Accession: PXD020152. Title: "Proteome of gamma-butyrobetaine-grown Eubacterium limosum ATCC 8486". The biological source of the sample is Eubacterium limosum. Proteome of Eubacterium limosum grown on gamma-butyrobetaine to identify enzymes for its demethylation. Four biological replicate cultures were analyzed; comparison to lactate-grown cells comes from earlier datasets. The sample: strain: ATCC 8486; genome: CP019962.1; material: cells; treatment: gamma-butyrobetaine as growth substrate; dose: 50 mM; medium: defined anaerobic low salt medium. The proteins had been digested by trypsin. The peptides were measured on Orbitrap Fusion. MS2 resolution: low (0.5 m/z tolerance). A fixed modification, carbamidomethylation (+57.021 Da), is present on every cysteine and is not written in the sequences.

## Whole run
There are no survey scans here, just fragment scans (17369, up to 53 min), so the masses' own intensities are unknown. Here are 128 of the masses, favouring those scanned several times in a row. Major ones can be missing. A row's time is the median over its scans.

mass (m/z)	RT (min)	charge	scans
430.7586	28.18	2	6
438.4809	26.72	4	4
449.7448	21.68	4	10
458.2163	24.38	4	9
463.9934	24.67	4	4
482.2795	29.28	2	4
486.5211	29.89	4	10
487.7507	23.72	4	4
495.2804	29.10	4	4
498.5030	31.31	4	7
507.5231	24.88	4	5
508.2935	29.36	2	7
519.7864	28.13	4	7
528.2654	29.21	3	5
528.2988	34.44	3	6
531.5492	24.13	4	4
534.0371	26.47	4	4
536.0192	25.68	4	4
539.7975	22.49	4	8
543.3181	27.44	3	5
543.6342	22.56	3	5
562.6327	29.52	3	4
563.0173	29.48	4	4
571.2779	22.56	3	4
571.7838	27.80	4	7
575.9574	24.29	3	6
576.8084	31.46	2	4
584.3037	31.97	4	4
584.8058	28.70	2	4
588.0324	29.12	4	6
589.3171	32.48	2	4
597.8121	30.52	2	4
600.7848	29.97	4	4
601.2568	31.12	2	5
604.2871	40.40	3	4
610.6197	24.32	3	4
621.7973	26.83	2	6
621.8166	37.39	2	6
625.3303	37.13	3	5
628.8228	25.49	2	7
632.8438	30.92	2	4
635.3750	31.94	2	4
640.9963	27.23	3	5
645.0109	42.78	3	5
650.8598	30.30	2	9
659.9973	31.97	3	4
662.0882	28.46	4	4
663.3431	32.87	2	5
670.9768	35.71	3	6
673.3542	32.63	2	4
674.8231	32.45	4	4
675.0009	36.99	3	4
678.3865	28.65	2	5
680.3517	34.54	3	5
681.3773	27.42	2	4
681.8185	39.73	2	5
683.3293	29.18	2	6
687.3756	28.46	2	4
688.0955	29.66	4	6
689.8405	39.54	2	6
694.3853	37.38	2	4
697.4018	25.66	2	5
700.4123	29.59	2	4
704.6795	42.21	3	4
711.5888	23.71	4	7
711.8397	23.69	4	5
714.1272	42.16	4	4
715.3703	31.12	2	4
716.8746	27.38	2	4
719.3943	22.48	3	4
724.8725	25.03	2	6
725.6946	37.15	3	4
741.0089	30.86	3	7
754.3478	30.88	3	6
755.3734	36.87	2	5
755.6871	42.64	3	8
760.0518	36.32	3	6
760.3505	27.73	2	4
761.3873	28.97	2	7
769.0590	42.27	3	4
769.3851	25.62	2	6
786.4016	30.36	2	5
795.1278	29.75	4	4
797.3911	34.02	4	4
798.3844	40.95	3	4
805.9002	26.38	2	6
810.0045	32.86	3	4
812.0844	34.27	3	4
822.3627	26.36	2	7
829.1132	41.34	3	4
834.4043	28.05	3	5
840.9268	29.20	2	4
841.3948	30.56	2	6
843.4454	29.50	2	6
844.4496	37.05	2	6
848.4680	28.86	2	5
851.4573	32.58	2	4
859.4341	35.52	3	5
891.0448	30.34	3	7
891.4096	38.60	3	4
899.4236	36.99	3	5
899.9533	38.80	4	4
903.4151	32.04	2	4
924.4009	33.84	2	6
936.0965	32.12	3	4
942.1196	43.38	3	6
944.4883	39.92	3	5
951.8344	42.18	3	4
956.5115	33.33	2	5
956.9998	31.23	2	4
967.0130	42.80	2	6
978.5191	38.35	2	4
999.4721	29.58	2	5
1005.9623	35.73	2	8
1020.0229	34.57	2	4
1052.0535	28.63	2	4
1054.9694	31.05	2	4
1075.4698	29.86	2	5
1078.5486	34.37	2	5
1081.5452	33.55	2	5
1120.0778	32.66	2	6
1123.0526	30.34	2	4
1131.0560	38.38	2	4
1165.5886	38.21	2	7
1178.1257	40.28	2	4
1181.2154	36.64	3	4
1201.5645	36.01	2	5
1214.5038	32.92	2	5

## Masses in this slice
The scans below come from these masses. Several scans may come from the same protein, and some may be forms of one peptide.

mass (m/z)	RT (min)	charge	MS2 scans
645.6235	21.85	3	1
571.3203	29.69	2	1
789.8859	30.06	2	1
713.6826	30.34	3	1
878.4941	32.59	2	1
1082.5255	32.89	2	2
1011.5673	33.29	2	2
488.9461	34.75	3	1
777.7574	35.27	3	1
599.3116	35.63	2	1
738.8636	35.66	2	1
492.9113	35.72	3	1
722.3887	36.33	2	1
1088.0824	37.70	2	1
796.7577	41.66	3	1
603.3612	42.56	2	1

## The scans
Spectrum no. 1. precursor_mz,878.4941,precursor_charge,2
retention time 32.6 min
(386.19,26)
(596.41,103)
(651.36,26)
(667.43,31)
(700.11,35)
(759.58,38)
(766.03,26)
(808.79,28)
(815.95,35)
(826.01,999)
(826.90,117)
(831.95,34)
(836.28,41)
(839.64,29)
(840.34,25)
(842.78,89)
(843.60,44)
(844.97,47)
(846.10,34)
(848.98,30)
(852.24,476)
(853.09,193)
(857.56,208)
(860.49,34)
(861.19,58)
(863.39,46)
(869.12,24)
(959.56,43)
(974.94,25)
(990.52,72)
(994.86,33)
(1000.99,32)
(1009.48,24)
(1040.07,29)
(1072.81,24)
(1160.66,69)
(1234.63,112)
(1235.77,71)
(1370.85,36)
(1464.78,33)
Possible identities:
  YKTEPFPAIIPIPNR (prob. 0.90)
From: V-type ATP synthase subunit F (B2M23_17665, A0AAC9QXC4)
Ions assigned:
(386.19,26) (y3)
(596.41,103) (y5)
(651.36,26) (none)
(667.43,31) (none)
(700.11,35) (none)
(759.58,38) (none)
(766.03,26) (none)
(808.79,28) (none)
(815.95,35) (none)
(826.01,999) (none)
(826.90,117) (none)
(831.95,34) (none)
(836.28,41) (none)
(839.64,29) (none)
(840.34,25) (none)
(842.78,89) (none)
(843.60,44) (none)
(844.97,47) (none)
(846.10,34) (none)
(848.98,30) (none)
(852.24,476) (none)
(853.09,193) (none)
(857.56,208) (none)
(860.49,34) (none)
(861.19,58) (none)
(863.39,46) (b7)
(869.12,24) (none)
(959.56,43) (none)
(974.94,25) (none)
(990.52,72) (y9)
(994.86,33) (none)
(1000.99,32) (none)
(1009.48,24) (none)
(1040.07,29) (none)
(1072.81,24) (none)
(1160.66,69) (b10)
(1234.63,112) (y11)
(1235.77,71) (y11 iso1)
(1370.85,36) (b12)
(1464.78,33) (y13)

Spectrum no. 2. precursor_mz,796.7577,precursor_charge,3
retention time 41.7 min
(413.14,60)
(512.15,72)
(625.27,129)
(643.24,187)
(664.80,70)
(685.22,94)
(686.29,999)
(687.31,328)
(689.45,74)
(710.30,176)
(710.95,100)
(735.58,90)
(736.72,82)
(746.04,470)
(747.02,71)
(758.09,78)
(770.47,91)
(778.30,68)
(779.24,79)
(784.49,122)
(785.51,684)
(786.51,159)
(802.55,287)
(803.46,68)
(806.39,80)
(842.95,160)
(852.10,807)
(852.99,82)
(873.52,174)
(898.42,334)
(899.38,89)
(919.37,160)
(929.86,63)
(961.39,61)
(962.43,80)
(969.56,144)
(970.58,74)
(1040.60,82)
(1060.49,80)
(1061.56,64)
Possible identities:
  EETAVIYITEQAAALVPEAIEK (prob. 0.90)
From: V-type ATP synthase subunit F (B2M23_17665, A0AAC9QXC4)
Ions assigned:
(413.14,60) (b4-H2O)
(512.15,72) (b5-H2O)
(625.27,129) (b6-H2O)
(643.24,187) (b6)
(664.80,70) (none)
(685.22,94) (y13^2)
(686.29,999) (y6)
(687.31,328) (y6 iso1)
(689.45,74) (none)
(710.30,176) (b13^2)
(710.95,100) (none)
(735.58,90) (y14^2)
(736.72,82) (none)
(746.04,470) (b14^2)
(747.02,71) (none)
(758.09,78) (none)
(770.47,91) (none)
(778.30,68) (none)
(779.24,79) (none)
(784.49,122) (none)
(785.51,684) (y7)
(786.51,159) (y7 iso1)
(802.55,287) (b15^2)
(803.46,68) (none)
(806.39,80) (b7)
(842.95,160) (b16-H2O^2)
(852.10,807) (b16^2)
(852.99,82) (none)
(873.52,174) (y16^2)
(898.42,334) (y8)
(899.38,89) (y8 iso1)
(919.37,160) (b8)
(929.86,63) (y17^2)
(961.39,61) (none)
(962.43,80) (none)
(969.56,144) (y9)
(970.58,74) (none)
(1040.60,82) (y10)
(1060.49,80) (none)
(1061.56,64) (none)

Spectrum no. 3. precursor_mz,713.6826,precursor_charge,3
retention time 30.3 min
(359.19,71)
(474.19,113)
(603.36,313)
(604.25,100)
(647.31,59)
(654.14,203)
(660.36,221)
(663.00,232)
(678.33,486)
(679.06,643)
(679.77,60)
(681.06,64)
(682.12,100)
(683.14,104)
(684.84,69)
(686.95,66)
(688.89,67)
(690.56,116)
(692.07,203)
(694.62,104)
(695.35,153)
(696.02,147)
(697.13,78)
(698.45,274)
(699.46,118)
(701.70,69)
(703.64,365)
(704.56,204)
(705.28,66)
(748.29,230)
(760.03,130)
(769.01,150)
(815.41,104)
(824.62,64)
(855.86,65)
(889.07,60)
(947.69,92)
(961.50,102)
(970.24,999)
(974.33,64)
Possible identities:
  TVNDTLGHQGGDEVLEDLAR (prob. 0.90)
From: GGDEF domain-containing protein (PTZ04_17405, A0ABT5USU6)
Ions assigned:
(359.19,71) (y3)
(474.19,113) (y4)
(603.36,313) (y5)
(604.25,100) (y5 iso1)
(647.31,59) (none)
(654.14,203) (none)
(660.36,221) (none)
(663.00,232) (b13^2)
(678.33,486) (none)
(679.06,643) (none)
(679.77,60) (none)
(681.06,64) (none)
(682.12,100) (none)
(683.14,104) (none)
(684.84,69) (none)
(686.95,66) (none)
(688.89,67) (none)
(690.56,116) (none)
(692.07,203) (none)
(694.62,104) (none)
(695.35,153) (none)
(696.02,147) (none)
(697.13,78) (none)
(698.45,274) (none)
(699.46,118) (none)
(701.70,69) (none)
(703.64,365) (b14-H2O^2 or b14-NH3^2)
(704.56,204) (none)
(705.28,66) (none)
(748.29,230) (y14^2)
(760.03,130) (b15-H2O^2)
(769.01,150) (b15^2)
(815.41,104) (y7)
(824.62,64) (none)
(855.86,65) (none)
(889.07,60) (none)
(947.69,92) (b18^2)
(961.50,102) (none)
(970.24,999) (y18^2)
(974.33,64) (none)

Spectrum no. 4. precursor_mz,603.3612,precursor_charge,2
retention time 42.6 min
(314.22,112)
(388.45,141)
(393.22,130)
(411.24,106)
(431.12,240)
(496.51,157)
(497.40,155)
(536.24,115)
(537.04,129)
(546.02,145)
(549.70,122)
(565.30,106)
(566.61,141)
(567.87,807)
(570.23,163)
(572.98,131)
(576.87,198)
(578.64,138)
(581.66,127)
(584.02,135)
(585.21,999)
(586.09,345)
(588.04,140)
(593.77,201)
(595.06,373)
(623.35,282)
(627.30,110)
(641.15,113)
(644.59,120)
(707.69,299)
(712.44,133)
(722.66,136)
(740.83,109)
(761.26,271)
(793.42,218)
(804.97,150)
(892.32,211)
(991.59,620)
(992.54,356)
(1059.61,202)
Possible identities:
  TIVVAVETFVK (prob. 0.99)
From: Small ribosomal subunit protein uS17 (rpsQ, A0AAC9QT18)
Ions assigned:
(314.22,112) (b3)
(388.45,141) (none)
(393.22,130) (y3)
(411.24,106) (none)
(431.12,240) (none)
(496.51,157) (y9^2)
(497.40,155) (none)
(536.24,115) (none)
(537.04,129) (none)
(546.02,145) (none)
(549.70,122) (none)
(565.30,106) (b6-H2O)
(566.61,141) (none)
(567.87,807) (none)
(570.23,163) (none)
(572.98,131) (none)
(576.87,198) (none)
(578.64,138) (none)
(581.66,127) (none)
(584.02,135) (none)
(585.21,999) (none)
(586.09,345) (none)
(588.04,140) (none)
(593.77,201) (none)
(595.06,373) (none)
(623.35,282) (y5)
(627.30,110) (none)
(641.15,113) (none)
(644.59,120) (none)
(707.69,299) (none)
(712.44,133) (b7)
(722.66,136) (none)
(740.83,109) (none)
(761.26,271) (none)
(793.42,218) (y7)
(804.97,150) (none)
(892.32,211) (none)
(991.59,620) (y9)
(992.54,356) (y9 iso1)
(1059.61,202) (b10)

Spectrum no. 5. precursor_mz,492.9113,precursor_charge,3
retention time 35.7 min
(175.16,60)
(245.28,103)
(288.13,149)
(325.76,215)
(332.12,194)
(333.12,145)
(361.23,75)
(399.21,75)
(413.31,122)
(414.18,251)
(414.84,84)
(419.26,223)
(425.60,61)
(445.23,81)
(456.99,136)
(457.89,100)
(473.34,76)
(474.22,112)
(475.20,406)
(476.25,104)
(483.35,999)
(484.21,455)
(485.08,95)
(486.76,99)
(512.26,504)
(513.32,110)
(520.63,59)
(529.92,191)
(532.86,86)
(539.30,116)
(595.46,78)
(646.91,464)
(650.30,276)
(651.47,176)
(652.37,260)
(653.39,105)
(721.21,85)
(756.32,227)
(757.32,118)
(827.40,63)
Possible identities:
  AIDLVDEACAMIR (prob. 0.99)
From: Chaperone protein ClpB (clpB, A0ABT5UIP6)
Ions assigned:
(175.16,60) (y1)
(245.28,103) (none)
(288.13,149) (y2)
(325.76,215) (y5^2)
(332.12,194) (none)
(333.12,145) (none)
(361.23,75) (y6^2)
(399.21,75) (none)
(413.31,122) (b4)
(414.18,251) (b8^2)
(414.84,84) (none)
(419.26,223) (y3)
(425.60,61) (y7^2)
(445.23,81) (none)
(456.99,136) (none)
(457.89,100) (none)
(473.34,76) (y4-NH3)
(474.22,112) (y8-H2O^2)
(475.20,406) (none)
(476.25,104) (none)
(483.35,999) (y8^2)
(484.21,455) (none)
(485.08,95) (none)
(486.76,99) (none)
(512.26,504) (b5)
(513.32,110) (b5 iso1)
(520.63,59) (b10-H2O^2)
(529.92,191) (b10^2)
(532.86,86) (y9^2)
(539.30,116) (none)
(595.46,78) (b11^2)
(646.91,464) (y11^2)
(650.30,276) (y5)
(651.47,176) (none)
(652.37,260) (none)
(653.39,105) (none)
(721.21,85) (y6)
(756.32,227) (b7)
(757.32,118) (b7 iso1)
(827.40,63) (b8)

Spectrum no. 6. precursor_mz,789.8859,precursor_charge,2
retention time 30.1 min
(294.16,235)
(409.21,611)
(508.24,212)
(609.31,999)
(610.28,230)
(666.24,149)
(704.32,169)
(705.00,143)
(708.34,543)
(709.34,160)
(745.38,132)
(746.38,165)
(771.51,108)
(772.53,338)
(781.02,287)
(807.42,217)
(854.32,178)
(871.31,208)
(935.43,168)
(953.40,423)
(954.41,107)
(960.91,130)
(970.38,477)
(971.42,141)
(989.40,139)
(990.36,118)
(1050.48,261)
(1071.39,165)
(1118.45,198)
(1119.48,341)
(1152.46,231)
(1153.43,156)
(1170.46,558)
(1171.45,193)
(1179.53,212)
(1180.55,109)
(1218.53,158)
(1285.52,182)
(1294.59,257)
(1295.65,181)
Possible identities:
  GNLDEDQVVTVDFK (prob. 0.99)
From: Chaperone protein ClpB (clpB, A0ABT5UIP6)
Ions assigned:
(294.16,235) (y2)
(409.21,611) (y3)
(508.24,212) (y4)
(609.31,999) (y5)
(610.28,230) (y5 iso1)
(666.24,149) (none)
(704.32,169) (y12^2)
(705.00,143) (none)
(708.34,543) (y6)
(709.34,160) (y6 iso1)
(745.38,132) (none)
(746.38,165) (none)
(771.51,108) (none)
(772.53,338) (none)
(781.02,287) (p-H2O^2)
(807.42,217) (y7)
(854.32,178) (b8-NH3)
(871.31,208) (b8)
(935.43,168) (y8)
(953.40,423) (b9-NH3)
(954.41,107) (b9-NH3 iso1)
(960.91,130) (none)
(970.38,477) (b9)
(971.42,141) (b9 iso1)
(989.40,139) (none)
(990.36,118) (none)
(1050.48,261) (y9)
(1071.39,165) (b10)
(1118.45,198) (none)
(1119.48,341) (none)
(1152.46,231) (b11-H2O)
(1153.43,156) (b11-H2O iso1)
(1170.46,558) (b11)
(1171.45,193) (b11 iso1)
(1179.53,212) (y10)
(1180.55,109) (y10 iso1)
(1218.53,158) (none)
(1285.52,182) (b12)
(1294.59,257) (y11)
(1295.65,181) (y11 iso1)

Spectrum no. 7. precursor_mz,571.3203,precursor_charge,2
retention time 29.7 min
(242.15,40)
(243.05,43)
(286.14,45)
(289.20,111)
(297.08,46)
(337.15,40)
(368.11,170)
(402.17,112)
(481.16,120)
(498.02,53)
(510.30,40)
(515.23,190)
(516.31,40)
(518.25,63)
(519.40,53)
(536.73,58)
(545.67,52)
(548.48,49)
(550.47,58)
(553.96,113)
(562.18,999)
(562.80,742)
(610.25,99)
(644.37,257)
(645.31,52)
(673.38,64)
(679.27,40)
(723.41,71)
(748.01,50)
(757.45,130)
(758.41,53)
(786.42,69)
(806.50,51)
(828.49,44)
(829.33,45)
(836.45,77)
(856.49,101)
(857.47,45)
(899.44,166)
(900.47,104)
Possible identities:
  QNAALELLNR (prob. 0.99)
From: Chaperone protein ClpB (clpB, A0ABT5UIP6)
Ions assigned:
(242.15,40) (none)
(243.05,43) (b2)
(286.14,45) (a3)
(289.20,111) (y2)
(297.08,46) (b3-NH3)
(337.15,40) (none)
(368.11,170) (b4-NH3)
(402.17,112) (y3)
(481.16,120) (b5-NH3)
(498.02,53) (none)
(510.30,40) (none)
(515.23,190) (y4)
(516.31,40) (y4 iso1)
(518.25,63) (none)
(519.40,53) (none)
(536.73,58) (none)
(545.67,52) (none)
(548.48,49) (none)
(550.47,58) (none)
(553.96,113) (none)
(562.18,999) (p-H2O^2)
(562.80,742) (none)
(610.25,99) (b6-NH3)
(644.37,257) (y5)
(645.31,52) (y5 iso1)
(673.38,64) (none)
(679.27,40) (none)
(723.41,71) (b7-NH3)
(748.01,50) (none)
(757.45,130) (y6)
(758.41,53) (y6 iso1)
(786.42,69) (none)
(806.50,51) (none)
(828.49,44) (y7)
(829.33,45) (none)
(836.45,77) (b8-NH3)
(856.49,101) (none)
(857.47,45) (none)
(899.44,166) (y8)
(900.47,104) (y8 iso1)

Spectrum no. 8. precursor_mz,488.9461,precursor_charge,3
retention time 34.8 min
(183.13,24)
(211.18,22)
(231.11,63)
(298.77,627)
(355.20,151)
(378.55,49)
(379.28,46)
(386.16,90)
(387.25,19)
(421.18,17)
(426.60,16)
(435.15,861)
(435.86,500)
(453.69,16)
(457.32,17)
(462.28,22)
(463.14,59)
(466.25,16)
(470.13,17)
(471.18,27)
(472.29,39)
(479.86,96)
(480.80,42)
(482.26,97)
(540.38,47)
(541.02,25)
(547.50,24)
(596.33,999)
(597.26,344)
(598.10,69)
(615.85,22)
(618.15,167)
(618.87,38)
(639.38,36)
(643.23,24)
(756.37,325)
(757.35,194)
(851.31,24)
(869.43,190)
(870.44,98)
Against scan 1, this peptide measures about 291.16 Da lighter. The peaks in common include that scan's y3 and y5. Moved by the same mass: that scan's b10 to 869.43 (b8 here).
Possible identities:
  TEPFPAIIPIPNR (prob. 0.90)
From: V-type ATP synthase subunit F (B2M23_17665, A0AAC9QXC4)
Ions assigned:
(183.13,24) (none)
(211.18,22) (none)
(231.11,63) (b2)
(298.77,627) (y5^2)
(355.20,151) (y6^2)
(378.55,49) (none)
(379.28,46) (none)
(386.16,90) (y3)
(387.25,19) (y3 iso1)
(421.18,17) (none)
(426.60,16) (none)
(435.15,861) (b8^2)
(435.86,500) (none)
(453.69,16) (none)
(457.32,17) (none)
(462.28,22) (none)
(463.14,59) (none)
(466.25,16) (none)
(470.13,17) (none)
(471.18,27) (none)
(472.29,39) (none)
(479.86,96) (none)
(480.80,42) (none)
(482.26,97) (y4-NH3)
(540.38,47) (b10^2)
(541.02,25) (none)
(547.50,24) (none)
(596.33,999) (y5)
(597.26,344) (y5 iso1)
(598.10,69) (none)
(615.85,22) (none)
(618.15,167) (y11^2)
(618.87,38) (none)
(639.38,36) (none)
(643.23,24) (b6)
(756.37,325) (b7)
(757.35,194) (b7 iso1)
(851.31,24) (none)
(869.43,190) (b8)
(870.44,98) (b8 iso1)

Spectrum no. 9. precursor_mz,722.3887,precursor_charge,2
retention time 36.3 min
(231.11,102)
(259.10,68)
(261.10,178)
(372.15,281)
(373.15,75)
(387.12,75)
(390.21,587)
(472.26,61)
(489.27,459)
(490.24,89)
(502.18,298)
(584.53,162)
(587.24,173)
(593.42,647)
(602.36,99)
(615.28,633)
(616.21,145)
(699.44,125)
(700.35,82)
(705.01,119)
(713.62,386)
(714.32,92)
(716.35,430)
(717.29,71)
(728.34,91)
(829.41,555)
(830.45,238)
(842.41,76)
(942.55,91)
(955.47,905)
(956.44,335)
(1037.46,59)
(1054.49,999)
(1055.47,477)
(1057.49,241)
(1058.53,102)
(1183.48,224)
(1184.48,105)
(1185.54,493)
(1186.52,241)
Possible identities: unknown

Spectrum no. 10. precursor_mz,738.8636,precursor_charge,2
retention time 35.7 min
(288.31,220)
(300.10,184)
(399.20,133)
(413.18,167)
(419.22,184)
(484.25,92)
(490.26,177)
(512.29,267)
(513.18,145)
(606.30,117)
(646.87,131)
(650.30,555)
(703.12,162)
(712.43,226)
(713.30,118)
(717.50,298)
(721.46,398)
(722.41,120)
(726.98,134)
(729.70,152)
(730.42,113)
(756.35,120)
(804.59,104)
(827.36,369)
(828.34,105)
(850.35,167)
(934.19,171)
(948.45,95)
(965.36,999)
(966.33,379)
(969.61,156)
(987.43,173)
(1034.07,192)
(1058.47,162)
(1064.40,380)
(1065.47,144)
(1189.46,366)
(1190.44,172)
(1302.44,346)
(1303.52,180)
Same neutral mass as scan 5, in a different charge state and at about the same time. Recurring here: scan 5's b5, b7, b8, y2, y3, y5, y6 and y11^2.
Possible identities:
  AIDLVDEACAMIR (prob. 0.99)
From: Chaperone protein ClpB (clpB, A0ABT5UIP6)
Ions assigned:
(288.31,220) (y2)
(300.10,184) (b3)
(399.20,133) (none)
(413.18,167) (b4)
(419.22,184) (y3)
(484.25,92) (a5)
(490.26,177) (y4)
(512.29,267) (b5)
(513.18,145) (none)
(606.30,117) (none)
(646.87,131) (y11^2)
(650.30,555) (y5)
(703.12,162) (none)
(712.43,226) (none)
(713.30,118) (none)
(717.50,298) (none)
(721.46,398) (y6)
(722.41,120) (y6 iso1)
(726.98,134) (none)
(729.70,152) (p-H2O^2)
(730.42,113) (none)
(756.35,120) (b7)
(804.59,104) (none)
(827.36,369) (b8)
(828.34,105) (b8 iso1)
(850.35,167) (y7)
(934.19,171) (none)
(948.45,95) (y8-NH3)
(965.36,999) (y8)
(966.33,379) (y8 iso1)
(969.61,156) (none)
(987.43,173) (b9)
(1034.07,192) (none)
(1058.47,162) (b10)
(1064.40,380) (y9)
(1065.47,144) (y9 iso1)
(1189.46,366) (b11)
(1190.44,172) (b11 iso1)
(1302.44,346) (b12)
(1303.52,180) (b12 iso1)

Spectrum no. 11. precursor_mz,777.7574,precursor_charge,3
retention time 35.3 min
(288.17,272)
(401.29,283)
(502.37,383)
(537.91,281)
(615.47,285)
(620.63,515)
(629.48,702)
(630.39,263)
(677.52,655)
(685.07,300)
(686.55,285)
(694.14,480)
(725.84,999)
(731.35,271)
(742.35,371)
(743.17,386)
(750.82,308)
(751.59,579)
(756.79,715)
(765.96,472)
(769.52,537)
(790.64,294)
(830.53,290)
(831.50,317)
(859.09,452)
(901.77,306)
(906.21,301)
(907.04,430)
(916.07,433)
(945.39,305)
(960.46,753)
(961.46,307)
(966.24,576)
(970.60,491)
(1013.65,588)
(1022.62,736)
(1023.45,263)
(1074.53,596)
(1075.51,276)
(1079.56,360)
Possible identities:
  RFQSVLVDEPTVEDTITILR (prob. 0.99)
From: Chaperone protein ClpB (clpB, A0ABT5UIP6)
Ions assigned:
(288.17,272) (y2)
(401.29,283) (y3)
(502.37,383) (y4)
(537.91,281) (b9^2)
(615.47,285) (y5)
(620.63,515) (none)
(629.48,702) (y11^2)
(630.39,263) (none)
(677.52,655) (none)
(685.07,300) (none)
(686.55,285) (b12^2)
(694.14,480) (y12^2)
(725.84,999) (none)
(731.35,271) (b6)
(742.35,371) (none)
(743.17,386) (none)
(750.82,308) (b13^2)
(751.59,579) (y13^2)
(756.79,715) (none)
(765.96,472) (none)
(769.52,537) (none)
(790.64,294) (none)
(830.53,290) (b7)
(831.50,317) (y7)
(859.09,452) (b15^2)
(901.77,306) (none)
(906.21,301) (none)
(907.04,430) (y16^2)
(916.07,433) (none)
(945.39,305) (b8)
(960.46,753) (y8)
(961.46,307) (y8 iso1)
(966.24,576) (b17^2)
(970.60,491) (none)
(1013.65,588) (none)
(1022.62,736) (b18^2)
(1023.45,263) (none)
(1074.53,596) (b9)
(1075.51,276) (b9 iso1)
(1079.56,360) (none)

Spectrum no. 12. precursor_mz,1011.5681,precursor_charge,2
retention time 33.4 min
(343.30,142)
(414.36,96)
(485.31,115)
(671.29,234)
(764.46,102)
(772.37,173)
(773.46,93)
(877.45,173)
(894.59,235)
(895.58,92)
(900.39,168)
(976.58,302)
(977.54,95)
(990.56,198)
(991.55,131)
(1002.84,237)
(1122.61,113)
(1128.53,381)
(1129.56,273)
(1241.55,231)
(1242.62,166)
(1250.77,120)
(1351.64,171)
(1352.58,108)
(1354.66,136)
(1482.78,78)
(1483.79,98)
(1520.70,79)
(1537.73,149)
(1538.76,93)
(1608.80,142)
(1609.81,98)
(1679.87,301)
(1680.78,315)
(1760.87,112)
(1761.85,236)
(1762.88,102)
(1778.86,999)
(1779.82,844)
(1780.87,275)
Possible identities: unidentified

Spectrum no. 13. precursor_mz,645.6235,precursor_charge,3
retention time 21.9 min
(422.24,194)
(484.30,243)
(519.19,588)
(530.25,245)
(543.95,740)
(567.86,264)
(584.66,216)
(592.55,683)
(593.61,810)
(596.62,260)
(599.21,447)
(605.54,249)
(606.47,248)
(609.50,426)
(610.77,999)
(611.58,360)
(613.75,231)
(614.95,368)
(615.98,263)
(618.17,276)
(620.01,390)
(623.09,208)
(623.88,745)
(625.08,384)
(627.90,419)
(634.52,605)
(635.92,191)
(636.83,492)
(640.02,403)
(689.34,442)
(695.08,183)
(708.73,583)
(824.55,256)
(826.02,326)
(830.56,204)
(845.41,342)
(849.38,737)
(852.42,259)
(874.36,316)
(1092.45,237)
Possible identities:
  FKAHDEN[+0.9840]NECGIGDTVK (prob. 0.85)
  FKAHDENN[+0.9840]ECGIGDTVK (prob. 0.10)
These differ only in where the modification sits.
From: Small ribosomal subunit protein uS17 (rpsQ, A0AAC9QT18)
Ions assigned (best match):
(422.24,194) (b7^2)
(484.30,243) (b4)
(519.19,588) (y5)
(530.25,245) (y14^3 or b14^3)
(543.95,740) (b9^2)
(567.86,264) (none)
(584.66,216) (none)
(592.55,683) (none)
(593.61,810) (none)
(596.62,260) (y16^3)
(599.21,447) (b5)
(605.54,249) (none)
(606.47,248) (none)
(609.50,426) (none)
(610.77,999) (none)
(611.58,360) (none)
(613.75,231) (none)
(614.95,368) (none)
(615.98,263) (none)
(618.17,276) (none)
(620.01,390) (none)
(623.09,208) (none)
(623.88,745) (b10^2)
(625.08,384) (none)
(627.90,419) (none)
(634.52,605) (none)
(635.92,191) (none)
(636.83,492) (none)
(640.02,403) (none)
(689.34,442) (y7)
(695.08,183) (none)
(708.73,583) (b12^2)
(824.55,256) (none)
(826.02,326) (none)
(830.56,204) (y15^2)
(845.41,342) (b15^2)
(849.38,737) (y8)
(852.42,259) (none)
(874.36,316) (none)
(1092.45,237) (y10)

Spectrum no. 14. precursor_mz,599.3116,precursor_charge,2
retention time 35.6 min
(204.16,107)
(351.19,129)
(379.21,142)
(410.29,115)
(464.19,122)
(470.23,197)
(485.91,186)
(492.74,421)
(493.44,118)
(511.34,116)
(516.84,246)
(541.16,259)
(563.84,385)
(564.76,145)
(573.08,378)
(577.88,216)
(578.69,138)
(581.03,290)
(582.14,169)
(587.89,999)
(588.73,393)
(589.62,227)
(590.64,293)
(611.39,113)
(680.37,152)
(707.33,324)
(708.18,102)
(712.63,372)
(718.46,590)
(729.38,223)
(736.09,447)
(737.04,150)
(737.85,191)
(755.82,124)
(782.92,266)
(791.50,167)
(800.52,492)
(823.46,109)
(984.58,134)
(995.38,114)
Possible identities:
  SGDFDLVLFGK (prob. 0.90)
From: Electron transfer flavoprotein alpha/beta-subunit N-terminal domain-containing protein (B2M23_12020, A0AAC9QVD5)
Ions assigned:
(204.16,107) (y2)
(351.19,129) (y3)
(379.21,142) (a4)
(410.29,115) (none)
(464.19,122) (y4)
(470.23,197) (none)
(485.91,186) (none)
(492.74,421) (none)
(493.44,118) (none)
(511.34,116) (none)
(516.84,246) (none)
(541.16,259) (none)
(563.84,385) (none)
(564.76,145) (none)
(573.08,378) (none)
(577.88,216) (none)
(578.69,138) (none)
(581.03,290) (none)
(582.14,169) (none)
(587.89,999) (none)
(588.73,393) (none)
(589.62,227) (none)
(590.64,293) (p-H2O^2)
(611.39,113) (none)
(680.37,152) (none)
(707.33,324) (none)
(708.18,102) (none)
(712.63,372) (none)
(718.46,590) (none)
(729.38,223) (none)
(736.09,447) (none)
(737.04,150) (none)
(737.85,191) (none)
(755.82,124) (none)
(782.92,266) (none)
(791.50,167) (y7)
(800.52,492) (none)
(823.46,109) (none)
(984.58,134) (none)
(995.38,114) (none)

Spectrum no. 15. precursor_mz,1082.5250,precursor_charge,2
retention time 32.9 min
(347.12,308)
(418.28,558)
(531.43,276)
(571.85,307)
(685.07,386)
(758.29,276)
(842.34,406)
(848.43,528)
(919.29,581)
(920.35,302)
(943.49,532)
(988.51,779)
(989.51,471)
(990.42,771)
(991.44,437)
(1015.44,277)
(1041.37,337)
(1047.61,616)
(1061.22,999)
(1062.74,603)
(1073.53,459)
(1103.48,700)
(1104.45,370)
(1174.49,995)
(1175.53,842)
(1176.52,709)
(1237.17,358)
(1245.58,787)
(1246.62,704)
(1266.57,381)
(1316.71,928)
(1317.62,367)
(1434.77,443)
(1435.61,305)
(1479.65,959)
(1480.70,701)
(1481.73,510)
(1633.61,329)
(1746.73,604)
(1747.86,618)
Possible identities: no confident match

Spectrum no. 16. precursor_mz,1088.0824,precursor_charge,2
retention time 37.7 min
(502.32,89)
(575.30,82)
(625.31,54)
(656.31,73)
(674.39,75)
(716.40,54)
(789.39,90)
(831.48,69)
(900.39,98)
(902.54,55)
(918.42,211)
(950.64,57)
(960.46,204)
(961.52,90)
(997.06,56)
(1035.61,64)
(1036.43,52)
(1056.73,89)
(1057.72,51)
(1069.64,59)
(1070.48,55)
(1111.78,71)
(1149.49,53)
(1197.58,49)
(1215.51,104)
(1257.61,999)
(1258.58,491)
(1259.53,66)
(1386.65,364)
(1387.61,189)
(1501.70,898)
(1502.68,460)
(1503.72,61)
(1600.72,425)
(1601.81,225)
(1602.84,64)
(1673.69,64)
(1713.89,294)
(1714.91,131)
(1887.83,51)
Relative to scan 11, this peptide measures about 156.10 Da lighter. Shared peaks include scan 11's y4, y7 and y8. Shifted by that mass: that scan's b6 to 575.30 (b5 here), b7 to 674.39 (b6 here), b8 to 789.39 (b7 here), b9 to 918.42 (b8 here).
Possible identities:
  FQSVLVDEPTVEDTITILR (prob. 0.99)
From: Chaperone protein ClpB (clpB, A0ABT5UIP6)
Ions assigned:
(502.32,89) (y4)
(575.30,82) (b5)
(625.31,54) (none)
(656.31,73) (b6-H2O)
(674.39,75) (b6)
(716.40,54) (y6)
(789.39,90) (b7)
(831.48,69) (y7)
(900.39,98) (b8-H2O)
(902.54,55) (none)
(918.42,211) (b8)
(950.64,57) (y17^2)
(960.46,204) (y8)
(961.52,90) (y8 iso1)
(997.06,56) (none)
(1035.61,64) (none)
(1036.43,52) (none)
(1056.73,89) (none)
(1057.72,51) (none)
(1069.64,59) (none)
(1070.48,55) (none)
(1111.78,71) (none)
(1149.49,53) (none)
(1197.58,49) (b11-H2O)
(1215.51,104) (b11)
(1257.61,999) (y11)
(1258.58,491) (y11 iso1)
(1259.53,66) (none)
(1386.65,364) (y12)
(1387.61,189) (y12 iso1)
(1501.70,898) (y13)
(1502.68,460) (y13 iso1)
(1503.72,61) (none)
(1600.72,425) (y14)
(1601.81,225) (y14 iso1)
(1602.84,64) (none)
(1673.69,64) (b15)
(1713.89,294) (y15)
(1714.91,131) (y15 iso1)
(1887.83,51) (b17)

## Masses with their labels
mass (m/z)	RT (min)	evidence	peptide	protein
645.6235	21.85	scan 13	FKAHDEN[+0.9840]NECGIGDTVK (site uncertain)	rpsQ
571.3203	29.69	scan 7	QNAALELLNR	clpB
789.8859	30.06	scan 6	GNLDEDQVVTVDFK	clpB
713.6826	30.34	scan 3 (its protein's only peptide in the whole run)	TVNDTLGHQGGDEVLEDLAR	GGDEF domain-containing protein (A0ABT5USU6) (rests on one peptide)
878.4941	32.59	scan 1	YKTEPFPAIIPIPNR	V-type ATP synthase subunit F (A0AAC9QXC4)
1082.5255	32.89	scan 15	unlabelled	-
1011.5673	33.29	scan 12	unlabelled	-
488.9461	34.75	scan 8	TEPFPAIIPIPNR	V-type ATP synthase subunit F (A0AAC9QXC4)
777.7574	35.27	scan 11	RFQSVLVDEPTVEDTITILR	clpB
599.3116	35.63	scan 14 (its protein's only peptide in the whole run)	SGDFDLVLFGK	Electron transfer flavoprotein alpha/beta-subunit N-terminal domain-containing protein (A0AAC9QVD5) (rests on one peptide)
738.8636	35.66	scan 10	AIDLVDEACAMIR	clpB
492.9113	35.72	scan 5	AIDLVDEACAMIR	clpB
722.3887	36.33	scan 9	unlabelled	-
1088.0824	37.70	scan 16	FQSVLVDEPTVEDTITILR	clpB
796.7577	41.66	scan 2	EETAVIYITEQAAALVPEAIEK	V-type ATP synthase subunit F (A0AAC9QXC4)
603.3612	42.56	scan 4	TIVVAVETFVK	rpsQ

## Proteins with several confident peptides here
- Scans 1, 2 and 8: 3 peptides of V-type ATP synthase subunit F (B2M23_17665, A0AAC9QXC4). These scans cover residues 45-81 of its 105 residues.
- Scans 4 and 13: 2 peptides of Small ribosomal subunit protein uS17 (rpsQ, A0AAC9QT18). These scans cover residues 21-31 and 45-61 of its 84 residues.
- Scans 5, 6, 7, 10, 11 and 16: 5 peptides of Chaperone protein ClpB (clpB, A0ABT5UIP6). These scans cover residues 124-133, 337-356, 395-407 and 846-859 of its 867 residues.